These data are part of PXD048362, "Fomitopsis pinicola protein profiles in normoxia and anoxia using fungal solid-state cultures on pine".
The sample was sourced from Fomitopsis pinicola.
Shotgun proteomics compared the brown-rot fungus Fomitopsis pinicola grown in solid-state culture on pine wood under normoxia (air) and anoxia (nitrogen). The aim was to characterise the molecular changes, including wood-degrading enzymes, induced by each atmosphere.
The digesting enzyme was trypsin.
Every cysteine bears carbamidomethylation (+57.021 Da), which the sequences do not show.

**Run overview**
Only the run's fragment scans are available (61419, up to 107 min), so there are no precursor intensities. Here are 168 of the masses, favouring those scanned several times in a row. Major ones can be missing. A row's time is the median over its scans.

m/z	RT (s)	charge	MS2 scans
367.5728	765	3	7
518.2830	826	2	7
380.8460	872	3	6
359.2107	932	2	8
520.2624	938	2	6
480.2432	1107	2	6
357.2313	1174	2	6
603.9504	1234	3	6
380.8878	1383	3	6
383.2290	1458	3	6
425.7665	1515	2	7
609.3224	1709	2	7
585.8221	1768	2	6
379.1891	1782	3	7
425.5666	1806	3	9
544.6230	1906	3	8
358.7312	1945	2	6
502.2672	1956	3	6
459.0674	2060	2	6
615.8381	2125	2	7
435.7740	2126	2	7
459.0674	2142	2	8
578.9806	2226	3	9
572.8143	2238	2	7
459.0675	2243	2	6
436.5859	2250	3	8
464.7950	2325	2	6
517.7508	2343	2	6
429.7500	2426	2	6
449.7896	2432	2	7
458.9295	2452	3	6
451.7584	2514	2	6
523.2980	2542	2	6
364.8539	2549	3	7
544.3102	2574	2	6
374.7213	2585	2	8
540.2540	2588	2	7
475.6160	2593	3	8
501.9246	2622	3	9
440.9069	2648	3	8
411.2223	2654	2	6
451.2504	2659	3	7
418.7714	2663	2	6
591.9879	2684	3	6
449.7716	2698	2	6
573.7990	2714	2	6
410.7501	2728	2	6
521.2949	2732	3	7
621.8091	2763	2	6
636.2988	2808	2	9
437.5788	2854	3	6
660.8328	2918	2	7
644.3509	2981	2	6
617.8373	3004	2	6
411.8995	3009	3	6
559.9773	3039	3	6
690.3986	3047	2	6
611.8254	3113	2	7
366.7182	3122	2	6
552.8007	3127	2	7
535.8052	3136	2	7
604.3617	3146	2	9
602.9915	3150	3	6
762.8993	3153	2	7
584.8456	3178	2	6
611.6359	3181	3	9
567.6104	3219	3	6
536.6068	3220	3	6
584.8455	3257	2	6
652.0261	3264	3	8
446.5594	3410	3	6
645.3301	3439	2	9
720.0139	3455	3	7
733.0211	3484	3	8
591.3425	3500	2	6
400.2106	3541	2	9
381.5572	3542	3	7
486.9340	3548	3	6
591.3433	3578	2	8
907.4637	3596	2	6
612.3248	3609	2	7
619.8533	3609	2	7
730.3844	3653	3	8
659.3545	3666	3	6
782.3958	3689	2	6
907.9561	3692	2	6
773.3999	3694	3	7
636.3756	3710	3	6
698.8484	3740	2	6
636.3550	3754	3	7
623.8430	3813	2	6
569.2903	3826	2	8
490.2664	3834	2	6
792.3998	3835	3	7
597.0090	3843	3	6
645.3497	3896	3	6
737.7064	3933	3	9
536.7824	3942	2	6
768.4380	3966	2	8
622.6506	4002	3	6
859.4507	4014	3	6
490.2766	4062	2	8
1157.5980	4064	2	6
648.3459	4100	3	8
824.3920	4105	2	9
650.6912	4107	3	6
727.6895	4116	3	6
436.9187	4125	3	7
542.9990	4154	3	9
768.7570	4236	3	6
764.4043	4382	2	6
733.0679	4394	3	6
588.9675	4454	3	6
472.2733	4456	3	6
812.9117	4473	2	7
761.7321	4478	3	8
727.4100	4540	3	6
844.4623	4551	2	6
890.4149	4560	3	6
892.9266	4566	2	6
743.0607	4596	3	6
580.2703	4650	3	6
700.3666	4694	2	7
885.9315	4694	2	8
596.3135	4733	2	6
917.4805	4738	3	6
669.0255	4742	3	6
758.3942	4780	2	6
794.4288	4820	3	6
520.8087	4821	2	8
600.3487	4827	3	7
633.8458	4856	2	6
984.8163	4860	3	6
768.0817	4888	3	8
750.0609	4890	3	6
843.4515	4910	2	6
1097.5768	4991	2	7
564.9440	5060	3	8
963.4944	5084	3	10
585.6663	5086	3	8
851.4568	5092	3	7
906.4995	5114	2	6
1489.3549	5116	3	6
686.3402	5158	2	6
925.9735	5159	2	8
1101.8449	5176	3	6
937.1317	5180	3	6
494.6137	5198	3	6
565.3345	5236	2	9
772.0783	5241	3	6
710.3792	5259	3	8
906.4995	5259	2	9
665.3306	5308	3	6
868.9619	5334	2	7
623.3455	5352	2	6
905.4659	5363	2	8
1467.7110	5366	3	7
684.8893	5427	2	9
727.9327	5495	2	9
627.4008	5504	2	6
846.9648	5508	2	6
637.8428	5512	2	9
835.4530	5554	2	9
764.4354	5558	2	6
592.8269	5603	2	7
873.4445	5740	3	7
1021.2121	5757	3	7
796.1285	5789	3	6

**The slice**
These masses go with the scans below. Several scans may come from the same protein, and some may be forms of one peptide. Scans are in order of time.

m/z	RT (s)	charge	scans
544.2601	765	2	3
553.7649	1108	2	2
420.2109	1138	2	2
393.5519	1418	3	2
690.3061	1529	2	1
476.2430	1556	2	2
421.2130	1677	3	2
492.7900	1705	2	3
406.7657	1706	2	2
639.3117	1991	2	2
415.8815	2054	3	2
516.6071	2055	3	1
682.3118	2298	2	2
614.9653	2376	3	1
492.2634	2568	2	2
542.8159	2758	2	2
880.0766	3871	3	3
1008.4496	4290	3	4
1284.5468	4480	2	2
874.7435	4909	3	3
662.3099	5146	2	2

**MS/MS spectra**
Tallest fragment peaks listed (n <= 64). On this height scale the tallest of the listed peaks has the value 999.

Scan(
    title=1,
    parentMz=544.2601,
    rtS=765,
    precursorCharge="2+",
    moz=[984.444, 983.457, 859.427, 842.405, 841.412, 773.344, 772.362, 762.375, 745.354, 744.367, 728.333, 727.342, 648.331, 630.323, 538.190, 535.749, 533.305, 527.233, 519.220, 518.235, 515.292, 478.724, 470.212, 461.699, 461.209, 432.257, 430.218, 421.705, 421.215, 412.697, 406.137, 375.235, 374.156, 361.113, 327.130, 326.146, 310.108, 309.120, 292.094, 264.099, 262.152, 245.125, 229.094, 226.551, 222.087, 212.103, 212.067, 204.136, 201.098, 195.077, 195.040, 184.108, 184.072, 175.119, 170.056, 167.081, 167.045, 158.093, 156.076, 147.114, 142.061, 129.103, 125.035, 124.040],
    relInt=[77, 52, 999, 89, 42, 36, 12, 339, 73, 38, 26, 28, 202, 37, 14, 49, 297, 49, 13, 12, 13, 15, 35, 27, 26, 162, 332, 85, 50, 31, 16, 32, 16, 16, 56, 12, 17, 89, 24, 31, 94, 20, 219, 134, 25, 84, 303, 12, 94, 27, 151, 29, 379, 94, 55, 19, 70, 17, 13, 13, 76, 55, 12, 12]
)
Candidate: NNPNDTGLSR
Confidence: 99%
Other candidates: none close
Interpreted peaks:
y8: 859.43
y7: 762.38
y8++: 430.22
b2-NH3: 212.07
y5: 533.31
b2: 229.09
y6: 648.33
y4: 432.26
a2: 201.10
y1: 175.12
y2: 262.15
y8-NH3: 842.41
b3-NH3: 309.12
y8-NH3++: 421.71
int(NP): 212.10
y7-NH3: 745.35
int(PND): 327.13
y8-H2O++: 421.22
precursor-NH3++: 535.75
y8-H2O: 841.41
y7-H2O: 744.37
y6-H2O: 630.32
y3: 375.24
int(NP-CO): 184.11
y2-NH3: 245.13
y1-NH3: 158.09
y9-NH3++: 478.72
b5-NH3: 538.19
y5-H2O: 515.29
b3: 326.15

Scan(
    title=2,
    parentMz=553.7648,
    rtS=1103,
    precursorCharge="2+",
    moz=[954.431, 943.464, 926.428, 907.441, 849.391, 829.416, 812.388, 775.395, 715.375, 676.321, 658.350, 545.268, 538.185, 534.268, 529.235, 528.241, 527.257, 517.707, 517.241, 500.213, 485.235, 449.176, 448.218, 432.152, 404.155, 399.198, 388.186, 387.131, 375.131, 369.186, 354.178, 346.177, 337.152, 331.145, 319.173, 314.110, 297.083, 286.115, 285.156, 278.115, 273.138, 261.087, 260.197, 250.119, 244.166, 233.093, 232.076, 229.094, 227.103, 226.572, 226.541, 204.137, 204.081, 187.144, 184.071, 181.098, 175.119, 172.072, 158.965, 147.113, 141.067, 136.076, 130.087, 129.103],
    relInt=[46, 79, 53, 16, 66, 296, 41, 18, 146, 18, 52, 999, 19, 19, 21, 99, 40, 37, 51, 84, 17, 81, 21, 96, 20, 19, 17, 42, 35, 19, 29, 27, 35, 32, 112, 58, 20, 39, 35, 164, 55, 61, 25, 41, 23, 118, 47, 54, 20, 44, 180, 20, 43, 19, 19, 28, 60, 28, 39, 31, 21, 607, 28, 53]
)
Candidate: YNNGIPEGSR
Confidence: 99%
Other candidates: none close
Interpreted peaks:
y5: 545.27
imm. Y: 136.08
y8: 829.42
b2: 278.12
y7: 715.38
y3: 319.17
y5-NH3: 528.24
b4-NH3: 432.15
b4: 449.18
y9: 943.46
b2-NH3: 261.09
y1: 175.12
y5++: 273.14
int(NN): 229.09
y9-NH3: 926.43
y6: 658.35
y8-NH3: 812.39
a2: 250.12
y5-H2O: 527.26
int(NNG): 286.12
int(NGI): 285.16
b3-NH3: 375.13
int(NG): 172.07
y4: 448.22
int(PE): 227.10
int(NNGI): 399.20

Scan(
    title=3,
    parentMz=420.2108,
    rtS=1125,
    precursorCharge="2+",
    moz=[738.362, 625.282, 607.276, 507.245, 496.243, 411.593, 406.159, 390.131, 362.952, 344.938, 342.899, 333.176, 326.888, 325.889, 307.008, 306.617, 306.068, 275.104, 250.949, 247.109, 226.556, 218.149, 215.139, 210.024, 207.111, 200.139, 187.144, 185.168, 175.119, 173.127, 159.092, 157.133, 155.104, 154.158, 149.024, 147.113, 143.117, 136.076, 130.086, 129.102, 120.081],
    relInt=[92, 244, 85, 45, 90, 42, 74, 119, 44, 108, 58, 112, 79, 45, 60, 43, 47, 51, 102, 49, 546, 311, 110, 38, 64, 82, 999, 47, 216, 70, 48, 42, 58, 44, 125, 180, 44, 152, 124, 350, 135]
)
Candidate: TLEYDAK
Confidence: 99%
Other candidates: none close
Interpreted peaks:
a2: 187.14
y1-H2O: 129.10
y2: 218.15
y5: 625.28
y1: 147.11
imm. Y: 136.08
y1-NH3: 130.09
y3: 333.18
b2: 215.14
y6: 738.36
y4: 496.24
y5-H2O: 607.28
y2-H2O: 200.14
b4: 507.25

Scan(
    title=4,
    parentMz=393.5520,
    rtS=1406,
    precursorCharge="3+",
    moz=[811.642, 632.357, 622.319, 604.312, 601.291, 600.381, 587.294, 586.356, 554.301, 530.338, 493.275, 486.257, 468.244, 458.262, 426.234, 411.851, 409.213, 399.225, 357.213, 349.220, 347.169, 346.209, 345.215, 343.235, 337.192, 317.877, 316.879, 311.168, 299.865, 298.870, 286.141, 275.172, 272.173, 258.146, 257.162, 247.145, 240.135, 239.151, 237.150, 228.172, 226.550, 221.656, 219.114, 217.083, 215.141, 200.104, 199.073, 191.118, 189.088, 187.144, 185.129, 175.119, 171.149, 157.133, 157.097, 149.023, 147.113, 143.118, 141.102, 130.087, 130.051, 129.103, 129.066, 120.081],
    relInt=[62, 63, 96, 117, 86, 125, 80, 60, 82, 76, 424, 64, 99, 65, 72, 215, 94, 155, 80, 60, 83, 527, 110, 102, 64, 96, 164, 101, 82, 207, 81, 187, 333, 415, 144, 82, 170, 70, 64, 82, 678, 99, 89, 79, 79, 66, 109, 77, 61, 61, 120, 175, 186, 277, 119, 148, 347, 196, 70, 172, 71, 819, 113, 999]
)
Candidate: VKELSEFAQK
Confidence: 99%
Other candidates: none close
Interpreted peaks:
imm. F: 120.08
y1-H2O: 129.10
y3: 346.21
y4: 493.28
y2-NH3: 258.15
y1: 147.11
y2: 275.17
y1-NH3: 130.09
y2-H2O: 257.16
y5-H2O: 604.31
y5: 622.32
int(FAQ): 347.17
y4++: 247.15
b2: 228.17
b3: 357.21
int(KELS): 458.26

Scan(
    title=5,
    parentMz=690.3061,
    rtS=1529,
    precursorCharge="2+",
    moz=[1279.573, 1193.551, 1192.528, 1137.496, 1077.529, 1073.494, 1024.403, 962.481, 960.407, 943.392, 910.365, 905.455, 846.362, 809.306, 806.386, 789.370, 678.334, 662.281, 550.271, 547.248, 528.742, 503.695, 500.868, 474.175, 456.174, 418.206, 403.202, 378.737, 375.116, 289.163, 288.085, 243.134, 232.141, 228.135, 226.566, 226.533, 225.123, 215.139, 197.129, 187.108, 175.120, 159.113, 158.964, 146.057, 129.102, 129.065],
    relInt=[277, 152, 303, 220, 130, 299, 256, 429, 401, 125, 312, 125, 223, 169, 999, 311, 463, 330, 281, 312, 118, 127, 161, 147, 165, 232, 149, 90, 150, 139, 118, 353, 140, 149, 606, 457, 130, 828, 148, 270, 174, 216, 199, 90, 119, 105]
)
Candidate: EILNTM(ox)DEGEGR
Confidence: 99%
Other candidates: none close
Interpreted peaks:
a2: 215.14
y9-CH4SO: 960.41
b2: 243.13
y6: 662.28
y8: 910.37
y5: 547.25
y10-CH4SO: 1073.49
y9: 1024.40
y4: 418.21
y8-CH4SO: 846.36
y10: 1137.50
y1: 175.12
y7: 809.31
y2: 232.14
b2-H2O: 225.12
y9-H2O++: 503.70

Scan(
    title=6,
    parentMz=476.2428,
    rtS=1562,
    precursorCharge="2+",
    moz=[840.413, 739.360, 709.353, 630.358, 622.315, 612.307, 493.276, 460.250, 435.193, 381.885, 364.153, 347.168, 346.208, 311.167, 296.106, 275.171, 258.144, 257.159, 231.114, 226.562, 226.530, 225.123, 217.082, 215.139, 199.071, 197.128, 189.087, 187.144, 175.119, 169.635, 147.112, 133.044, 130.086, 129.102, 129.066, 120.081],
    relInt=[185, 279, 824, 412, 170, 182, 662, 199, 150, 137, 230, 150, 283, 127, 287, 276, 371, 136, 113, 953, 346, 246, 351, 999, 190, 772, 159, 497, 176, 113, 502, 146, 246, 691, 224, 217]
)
Compared with scan 4, the neutral mass is about 227.16 Da lighter. Recurring here: that scan's y1, y2, y3, y4 and y5.
Candidate: ELSEFAQK
Confidence: 99%
Other candidates: none close
Interpreted peaks:
a2: 215.14
y6: 709.35
y1-H2O: 129.10
y4: 493.28
y1: 147.11
y2-NH3: 258.14
y3: 346.21
y2: 275.17
b2-H2O: 225.12
y1-NH3: 130.09
int(SEF): 364.15
imm. F: 120.08
y5: 622.32
int(FAQ): 347.17
y2-H2O: 257.16

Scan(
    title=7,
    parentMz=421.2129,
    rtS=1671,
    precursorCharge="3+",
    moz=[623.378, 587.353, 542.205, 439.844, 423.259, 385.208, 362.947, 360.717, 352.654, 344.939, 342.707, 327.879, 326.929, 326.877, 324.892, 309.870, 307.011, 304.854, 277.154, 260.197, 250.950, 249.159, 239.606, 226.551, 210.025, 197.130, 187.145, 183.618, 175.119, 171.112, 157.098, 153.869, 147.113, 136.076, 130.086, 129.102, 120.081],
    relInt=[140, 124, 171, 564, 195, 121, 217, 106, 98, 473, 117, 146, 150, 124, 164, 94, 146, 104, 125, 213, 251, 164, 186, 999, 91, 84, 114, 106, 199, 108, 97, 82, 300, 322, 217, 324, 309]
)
Candidate: M(ox)AHADPSLYIK
Confidence: 99%
Other candidates: none close
Interpreted peaks:
y1-H2O: 129.10
imm. Y: 136.08
y1: 147.11
y1-NH3: 130.09
y2: 260.20
y3: 423.26
b5: 542.21
y5: 623.38
y6++: 360.72

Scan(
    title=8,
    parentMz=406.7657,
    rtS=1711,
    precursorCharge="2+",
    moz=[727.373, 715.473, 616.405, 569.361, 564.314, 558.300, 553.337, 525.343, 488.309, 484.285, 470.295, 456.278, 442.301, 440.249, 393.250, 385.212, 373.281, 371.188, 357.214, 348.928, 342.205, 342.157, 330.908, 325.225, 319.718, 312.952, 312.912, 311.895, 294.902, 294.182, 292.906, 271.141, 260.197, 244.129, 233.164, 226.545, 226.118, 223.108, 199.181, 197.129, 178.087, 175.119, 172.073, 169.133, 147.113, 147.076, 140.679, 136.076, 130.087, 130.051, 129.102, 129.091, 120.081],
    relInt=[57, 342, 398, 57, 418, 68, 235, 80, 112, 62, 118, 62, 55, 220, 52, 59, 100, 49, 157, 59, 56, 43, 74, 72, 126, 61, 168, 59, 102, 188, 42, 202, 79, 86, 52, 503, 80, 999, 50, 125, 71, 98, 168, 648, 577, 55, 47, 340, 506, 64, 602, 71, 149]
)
Candidate: PVKDIIK
Confidence: 99%
Other candidates: none close
Interpreted peaks:
a2: 169.13
y1-H2O: 129.10
y1: 147.11
y1-NH3: 130.09
y5: 616.41
y6: 715.47
b5: 553.34
b4: 440.25
int(KDI): 357.21
b2: 197.13
y4-H2O: 470.30
y4: 488.31
y3: 373.28
a5: 525.34
y2: 260.20
b3: 325.23
int(DII): 342.21

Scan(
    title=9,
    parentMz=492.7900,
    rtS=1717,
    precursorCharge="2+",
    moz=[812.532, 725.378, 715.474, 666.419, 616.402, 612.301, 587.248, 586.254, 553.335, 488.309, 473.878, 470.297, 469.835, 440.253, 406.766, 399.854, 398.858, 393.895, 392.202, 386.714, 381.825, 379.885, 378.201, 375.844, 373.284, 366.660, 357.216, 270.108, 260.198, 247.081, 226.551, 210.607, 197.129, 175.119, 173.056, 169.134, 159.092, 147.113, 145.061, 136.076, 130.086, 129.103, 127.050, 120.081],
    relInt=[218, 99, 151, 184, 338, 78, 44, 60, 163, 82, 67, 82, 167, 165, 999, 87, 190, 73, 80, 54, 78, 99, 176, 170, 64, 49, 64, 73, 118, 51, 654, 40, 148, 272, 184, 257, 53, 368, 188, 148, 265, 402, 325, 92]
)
Compared with scan 8, the neutral mass is about 172.05 Da heavier. The peaks in common include scan 8's y1, y2, y3, y4, y5 and y6. Shifted by that mass: scan 8's b4 to 612.30 (b6 here), b5 to 725.38 (b7 here).
Candidate: GDPVKDIIK
Confidence: 99%
Other candidates: none close
Interpreted peaks:
y7++: 406.77
y1-H2O: 129.10
y1: 147.11
y5: 616.40
y1-NH3: 130.09
int(PV-CO): 169.13
y7: 812.53
a2: 145.06
b2: 173.06
int(PVKDII): 666.42
int(DPVK): 440.25
int(PVKDI): 553.34
y6: 715.47
int(PV): 197.13
y2: 260.20
b7: 725.38
y4-H2O: 470.30
y4: 488.31
b6: 612.30
b3: 270.11
y3: 373.28
int(KDI): 357.22

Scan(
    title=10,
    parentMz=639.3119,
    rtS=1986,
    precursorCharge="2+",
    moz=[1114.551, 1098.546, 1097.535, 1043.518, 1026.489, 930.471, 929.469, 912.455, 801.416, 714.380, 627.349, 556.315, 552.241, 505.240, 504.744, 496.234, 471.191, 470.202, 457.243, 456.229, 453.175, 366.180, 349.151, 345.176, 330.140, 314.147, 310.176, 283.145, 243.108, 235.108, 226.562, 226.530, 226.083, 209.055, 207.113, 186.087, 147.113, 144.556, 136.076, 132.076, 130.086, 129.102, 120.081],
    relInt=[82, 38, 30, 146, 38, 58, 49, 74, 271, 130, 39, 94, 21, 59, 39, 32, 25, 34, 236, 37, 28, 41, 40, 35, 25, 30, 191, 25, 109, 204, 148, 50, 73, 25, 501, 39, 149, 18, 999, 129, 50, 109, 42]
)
Candidate: YANQSSAVFYK
Confidence: 99%
Other candidates: none close
Interpreted peaks:
imm. Y: 136.08
a2: 207.11
y7: 801.42
y3: 457.24
b2: 235.11
y2: 310.18
y1: 147.11
y9: 1043.52
y6: 714.38
y1-H2O: 129.10
int(NQ): 243.11
y4: 556.32
y10: 1114.55
y8-NH3: 912.46
y1-NH3: 130.09
y8: 929.47
imm. F: 120.08
b3: 349.15
int(AN): 186.09
y5: 627.35
y10-NH3 isotope: 1098.55
y9-NH3: 1026.49
y8-H2O++: 456.23
int(SSAV): 345.18
int(ANQ): 314.15
y10-NH3: 1097.54
int(NQS): 330.14

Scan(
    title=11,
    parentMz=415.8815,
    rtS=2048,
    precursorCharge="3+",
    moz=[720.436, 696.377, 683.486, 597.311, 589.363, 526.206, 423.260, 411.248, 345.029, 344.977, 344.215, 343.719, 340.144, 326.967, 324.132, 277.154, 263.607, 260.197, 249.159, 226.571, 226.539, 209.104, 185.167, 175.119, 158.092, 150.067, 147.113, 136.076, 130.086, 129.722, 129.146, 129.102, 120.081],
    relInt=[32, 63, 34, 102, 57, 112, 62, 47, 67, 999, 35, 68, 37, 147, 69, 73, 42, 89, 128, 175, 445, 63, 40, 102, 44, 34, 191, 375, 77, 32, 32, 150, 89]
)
Relative to scan 7, the neutral mass is about 15.99 Da lighter. Recurring here: scan 7's y1, y2 and y3. Shifted by that mass: scan 7's b5 to 526.21.
Candidate: MAHADPSLYIK
Confidence: 99%
Other candidates: none close
Interpreted peaks:
imm. Y: 136.08
y1: 147.11
y1-H2O: 129.10
b5: 526.21
y2: 260.20
y1-NH3: 130.09
int(HAD): 324.13
y3: 423.26
b5++: 263.61
b3: 340.14
y6: 720.44

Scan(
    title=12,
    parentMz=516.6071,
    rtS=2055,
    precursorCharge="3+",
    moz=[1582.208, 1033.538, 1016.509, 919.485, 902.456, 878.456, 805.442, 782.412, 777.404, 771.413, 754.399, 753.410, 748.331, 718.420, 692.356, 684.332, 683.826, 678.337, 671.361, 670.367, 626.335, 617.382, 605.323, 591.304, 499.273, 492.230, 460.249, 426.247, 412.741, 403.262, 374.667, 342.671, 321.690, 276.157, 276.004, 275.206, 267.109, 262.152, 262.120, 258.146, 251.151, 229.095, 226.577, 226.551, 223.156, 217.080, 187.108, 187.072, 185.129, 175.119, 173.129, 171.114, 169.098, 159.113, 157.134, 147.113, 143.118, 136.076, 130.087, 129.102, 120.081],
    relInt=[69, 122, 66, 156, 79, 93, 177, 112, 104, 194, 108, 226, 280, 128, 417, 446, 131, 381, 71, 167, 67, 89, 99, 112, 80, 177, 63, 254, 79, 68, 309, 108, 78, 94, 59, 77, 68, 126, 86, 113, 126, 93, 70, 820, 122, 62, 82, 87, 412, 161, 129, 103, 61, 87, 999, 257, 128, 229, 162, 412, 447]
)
Candidate: ARPTPFTVSVSEEK
Confidence: 99%
Other candidates: none close
Interpreted peaks:
imm. F: 120.08
b13-H2O++: 692.36
y1-H2O: 129.10
y6: 678.34
y1: 147.11
b4: 426.25
b7-H2O: 753.41
b7: 771.41
y4: 492.23
b6: 670.37
y1-NH3: 130.09
b5++: 262.15
y2-H2O: 258.15
y5: 591.30
b7-NH3: 754.40
y7: 777.40
y2: 276.16
y8: 878.46

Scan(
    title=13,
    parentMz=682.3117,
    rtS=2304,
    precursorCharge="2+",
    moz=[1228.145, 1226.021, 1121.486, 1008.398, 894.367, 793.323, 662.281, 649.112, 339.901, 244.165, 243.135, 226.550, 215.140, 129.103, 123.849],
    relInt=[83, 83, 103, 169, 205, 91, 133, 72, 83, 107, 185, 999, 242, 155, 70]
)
Compared with scan 5, this peptide measures about 15.99 Da lighter. The peaks in common include that scan's b2 and y6. Moved by the same mass: that scan's y7 to 793.32, y8 to 894.37, y9 to 1008.40, y10 to 1121.49.
Candidate: EILNTMDEGEGR
Confidence: 90%
Other candidates: none close
Interpreted peaks:
a2: 215.14
y8: 894.37
b2: 243.14
y9: 1008.40
y6: 662.28
y10: 1121.49
y7: 793.32

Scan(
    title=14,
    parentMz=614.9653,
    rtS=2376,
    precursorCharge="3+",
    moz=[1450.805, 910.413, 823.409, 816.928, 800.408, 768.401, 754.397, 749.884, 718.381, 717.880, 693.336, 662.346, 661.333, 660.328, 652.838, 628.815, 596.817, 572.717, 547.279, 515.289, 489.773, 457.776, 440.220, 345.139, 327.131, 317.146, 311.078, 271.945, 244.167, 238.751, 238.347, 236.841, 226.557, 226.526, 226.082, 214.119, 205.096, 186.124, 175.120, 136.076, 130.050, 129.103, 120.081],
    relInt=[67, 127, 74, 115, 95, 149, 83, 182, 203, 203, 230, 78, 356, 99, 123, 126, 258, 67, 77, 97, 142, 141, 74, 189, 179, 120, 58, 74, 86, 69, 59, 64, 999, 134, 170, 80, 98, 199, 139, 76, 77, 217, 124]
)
Candidate: (ac)-SNTLEYDAKGM(ox)PFRR
Confidence: 99%
Other candidates: none close
Interpreted peaks:
y11-CH4SO++: 661.33
y10-CH4SO++: 596.82
y11++: 693.34
y12-CH4SO++ isotope: 718.38
y12-CH4SO++: 717.88
b3: 345.14
y12++: 749.88
b3-H2O: 327.13
b2-H2O: 226.08
y13-CH4SO++: 768.40
y8++: 489.77
y1: 175.12
y10++: 628.82
imm. F: 120.08
a3: 317.15
y13++: 800.41
y9++: 547.28
b1: 130.05
imm. Y: 136.08
b4-H2O: 440.22

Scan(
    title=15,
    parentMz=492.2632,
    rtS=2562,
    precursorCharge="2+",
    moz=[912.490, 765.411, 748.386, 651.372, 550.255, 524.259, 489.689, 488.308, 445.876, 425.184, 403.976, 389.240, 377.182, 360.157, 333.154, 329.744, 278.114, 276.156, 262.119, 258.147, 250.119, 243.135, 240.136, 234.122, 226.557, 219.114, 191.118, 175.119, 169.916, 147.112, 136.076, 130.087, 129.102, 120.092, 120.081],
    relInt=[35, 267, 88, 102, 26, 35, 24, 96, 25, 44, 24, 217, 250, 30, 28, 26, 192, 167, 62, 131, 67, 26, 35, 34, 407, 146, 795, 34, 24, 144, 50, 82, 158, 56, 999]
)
Candidate: AFNYVIEK
Confidence: 99%
Other candidates: none close
Interpreted peaks:
imm. F: 120.08
a2: 191.12
y6: 765.41
int(NYV): 377.18
y3: 389.24
int(NY): 278.11
y2: 276.16
y1-H2O: 129.10
b2: 219.11
y1: 147.11
y2-H2O: 258.15
y5: 651.37
y4: 488.31
y6-NH3: 748.39
y1-NH3: 130.09
int(NY-CO): 250.12
int(FN): 262.12
imm. Y: 136.08
int(FNY): 425.18
y7: 912.49
int(FN-CO): 234.12
b3: 333.15
int(IE): 243.14

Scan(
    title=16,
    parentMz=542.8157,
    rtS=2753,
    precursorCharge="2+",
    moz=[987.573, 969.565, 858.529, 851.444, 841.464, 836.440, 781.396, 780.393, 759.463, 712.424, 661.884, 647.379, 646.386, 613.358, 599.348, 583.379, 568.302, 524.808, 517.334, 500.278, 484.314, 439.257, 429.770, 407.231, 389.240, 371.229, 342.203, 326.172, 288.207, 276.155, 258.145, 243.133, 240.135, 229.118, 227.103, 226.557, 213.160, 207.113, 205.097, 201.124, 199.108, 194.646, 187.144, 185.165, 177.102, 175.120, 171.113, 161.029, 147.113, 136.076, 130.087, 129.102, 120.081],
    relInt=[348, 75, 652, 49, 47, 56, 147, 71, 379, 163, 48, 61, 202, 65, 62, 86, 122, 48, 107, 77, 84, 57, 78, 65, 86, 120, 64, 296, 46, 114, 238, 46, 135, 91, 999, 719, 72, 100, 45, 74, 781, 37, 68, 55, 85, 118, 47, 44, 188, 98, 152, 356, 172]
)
Candidate: PEVLEKIEK
Confidence: 99%
Other candidates: none close
Interpreted peaks:
b2: 227.10
a2: 199.11
y7: 858.53
y6: 759.46
y1-H2O: 129.10
y8: 987.57
b3: 326.17
y2-H2O: 258.15
y1: 147.11
y1-NH3: 130.09
b5: 568.30
y3-H2O: 371.23
y2: 276.16
y4: 517.33
int(EV): 229.12
y3: 389.24
int(LEKI): 484.31
y7++: 429.77
y8-H2O: 969.57
int(EV-CO): 201.12
int(VL): 213.16
int(EVL): 342.20
b4: 439.26
int(VL-CO): 185.17
int(LE): 243.13

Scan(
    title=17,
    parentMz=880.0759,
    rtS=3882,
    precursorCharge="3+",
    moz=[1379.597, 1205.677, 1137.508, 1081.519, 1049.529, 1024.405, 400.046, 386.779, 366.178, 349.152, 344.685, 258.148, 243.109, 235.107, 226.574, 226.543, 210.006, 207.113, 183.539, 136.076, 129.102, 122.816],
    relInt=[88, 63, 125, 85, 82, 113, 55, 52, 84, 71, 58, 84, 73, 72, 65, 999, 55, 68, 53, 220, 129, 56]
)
Candidate: YANQSSAVFYKEILNTM(ox)DEGEGR
Confidence: 60%
Other candidates: none close
Interpreted peaks:
imm. Y: 136.08
y9: 1024.41
y12: 1379.60
y19++: 1081.52
int(SAV): 258.15
b2: 235.11
b3: 349.15
a2: 207.11

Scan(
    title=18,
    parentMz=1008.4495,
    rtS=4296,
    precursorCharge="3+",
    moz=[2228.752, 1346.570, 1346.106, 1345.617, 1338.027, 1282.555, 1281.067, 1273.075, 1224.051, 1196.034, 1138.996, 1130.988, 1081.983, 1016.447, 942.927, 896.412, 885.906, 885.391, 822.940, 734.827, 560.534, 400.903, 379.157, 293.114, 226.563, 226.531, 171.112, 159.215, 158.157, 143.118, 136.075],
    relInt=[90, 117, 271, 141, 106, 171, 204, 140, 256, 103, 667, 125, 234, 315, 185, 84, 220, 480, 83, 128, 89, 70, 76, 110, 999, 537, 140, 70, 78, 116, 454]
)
Candidate: VAYENGINMFDTAEGYSEGESEREIGR
Confidence: 90%
Other candidates: none close
Interpreted peaks:
y20++: 1139.00
y16++: 885.39
imm. Y: 136.08
y18++: 1016.45
y22++: 1224.05
y19++: 1081.98
y23++: 1281.07
y17++: 942.93
b2: 171.11
y13++: 734.83
a2: 143.12
int(YE): 293.11

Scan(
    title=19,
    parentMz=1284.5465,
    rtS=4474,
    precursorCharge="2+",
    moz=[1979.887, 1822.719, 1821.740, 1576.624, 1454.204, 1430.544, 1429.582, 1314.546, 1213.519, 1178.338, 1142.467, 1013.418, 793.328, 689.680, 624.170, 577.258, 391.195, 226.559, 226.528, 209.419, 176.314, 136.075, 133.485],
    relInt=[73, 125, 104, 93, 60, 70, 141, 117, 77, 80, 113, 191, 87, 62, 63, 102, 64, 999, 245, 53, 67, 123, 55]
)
Candidate: VAYENGINMFDTAEGYSEGESER
Confidence: 90%
Other candidates: none close
Interpreted peaks:
y9: 1013.42
y13: 1429.58
imm. Y: 136.08
y12: 1314.55
y10: 1142.47
y16: 1821.74
b5: 577.26
y14: 1576.62
y7: 793.33
y11: 1213.52
y3: 391.20

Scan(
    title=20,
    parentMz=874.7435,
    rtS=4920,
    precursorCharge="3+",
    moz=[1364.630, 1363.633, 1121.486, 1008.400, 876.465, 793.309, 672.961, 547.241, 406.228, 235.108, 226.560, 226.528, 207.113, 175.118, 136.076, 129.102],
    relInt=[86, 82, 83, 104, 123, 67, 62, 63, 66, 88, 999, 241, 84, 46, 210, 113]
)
Relative to scan 13, the neutral mass is about 1258.60 Da heavier. Shared peaks include scan 13's y7, y9 and y10.
Candidate: YANQSSAVFYKEILNTMDEGEGR
Confidence: 90%
Other candidates: none close
Interpreted peaks:
imm. Y: 136.08
y9: 1008.40
b2: 235.11
y12 isotope: 1364.63
a2: 207.11
y10: 1121.49
y12: 1363.63
y7: 793.31
y5: 547.24
y1: 175.12

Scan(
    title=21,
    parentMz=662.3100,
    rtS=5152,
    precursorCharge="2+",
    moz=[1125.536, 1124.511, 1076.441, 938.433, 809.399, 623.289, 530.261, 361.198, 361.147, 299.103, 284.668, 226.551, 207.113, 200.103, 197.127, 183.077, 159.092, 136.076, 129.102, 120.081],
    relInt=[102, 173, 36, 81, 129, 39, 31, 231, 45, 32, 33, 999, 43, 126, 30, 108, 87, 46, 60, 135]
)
Candidate: AQWESVFDWR
Confidence: 99%
Other candidates: none close
Interpreted peaks:
y2: 361.20
y8: 1124.51
imm. F: 120.08
y6: 809.40
b2: 200.10
b2-NH3: 183.08
imm. W: 159.09
y7: 938.43
y4: 623.29

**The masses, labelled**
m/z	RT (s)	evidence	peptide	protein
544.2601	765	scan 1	NNPNDTGLSR	NADP-dependent oxidoreductase domain-containing protein (S8G2E3)
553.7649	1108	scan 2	YNNGIPEGSR	NADP-dependent oxidoreductase domain-containing protein (S8G2E3)
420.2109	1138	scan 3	TLEYDAK	NADP-dependent oxidoreductase domain-containing protein (S8G2E3)
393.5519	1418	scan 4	VKELSEFAQK	NADP-dependent oxidoreductase domain-containing protein (S8G2E3)
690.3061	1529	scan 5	EILNTM(ox)DEGEGR	NADP-dependent oxidoreductase domain-containing protein (S8G2E3)
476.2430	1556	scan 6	ELSEFAQK	NADP-dependent oxidoreductase domain-containing protein (S8G2E3)
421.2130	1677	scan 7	M(ox)AHADPSLYIK	Epoxide hydrolase N-terminal domain-containing protein (S8FI21)
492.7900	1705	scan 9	GDPVKDIIK	NADP-dependent oxidoreductase domain-containing protein (S8G2E3)
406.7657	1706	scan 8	PVKDIIK	NADP-dependent oxidoreductase domain-containing protein (S8G2E3)
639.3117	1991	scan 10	YANQSSAVFYK	NADP-dependent oxidoreductase domain-containing protein (S8G2E3)
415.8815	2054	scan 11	MAHADPSLYIK	Epoxide hydrolase N-terminal domain-containing protein (S8FI21)
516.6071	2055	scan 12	ARPTPFTVSVSEEK	Epoxide hydrolase N-terminal domain-containing protein (S8FI21)
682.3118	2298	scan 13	EILNTMDEGEGR	NADP-dependent oxidoreductase domain-containing protein (S8G2E3)
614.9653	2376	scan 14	(ac)-SNTLEYDAKGM(ox)PFRR	NADP-dependent oxidoreductase domain-containing protein (S8G2E3)
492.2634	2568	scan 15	AFNYVIEK	NADP-dependent oxidoreductase domain-containing protein (S8G2E3)
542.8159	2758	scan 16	PEVLEKIEK	NADP-dependent oxidoreductase domain-containing protein (S8G2E3)
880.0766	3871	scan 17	YANQSSAVFYKEILNTM(ox)DEGEGR (uncertain)	NADP-dependent oxidoreductase domain-containing protein (S8G2E3), if the peptide is right
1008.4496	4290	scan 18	VAYENGINMFDTAEGYSEGESEREIGR	NADP-dependent oxidoreductase domain-containing protein (S8G2E3)
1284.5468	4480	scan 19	VAYENGINMFDTAEGYSEGESER	NADP-dependent oxidoreductase domain-containing protein (S8G2E3)
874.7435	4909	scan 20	YANQSSAVFYKEILNTMDEGEGR	NADP-dependent oxidoreductase domain-containing protein (S8G2E3)
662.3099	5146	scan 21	AQWESVFDWR	Epoxide hydrolase N-terminal domain-containing protein (S8FI21)

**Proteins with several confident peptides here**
- Scans 1, 2, 3, 4, 5, 6, 8, 9, 10, 13, 14, 15, 16, 18, 19 and 20: 15 peptides of NADP-dependent oxidoreductase domain-containing protein (FOMPIDRAFT_1021762, S8G2E3, Fomitopsis schrenkii). These scans cover residues 2-16, 41-76, 101-110, 149-156, 232-264, 270-279 and 327-335 of its 363 residues. Scan 17 may belong here too.
- Scans 7, 11, 12 and 21: 3 peptides of Epoxide hydrolase N-terminal domain-containing protein (FOMPIDRAFT_1030016, S8FI21, Fomitopsis schrenkii). These scans cover residues 14-27, 66-75 and 331-341 of its 401 residues.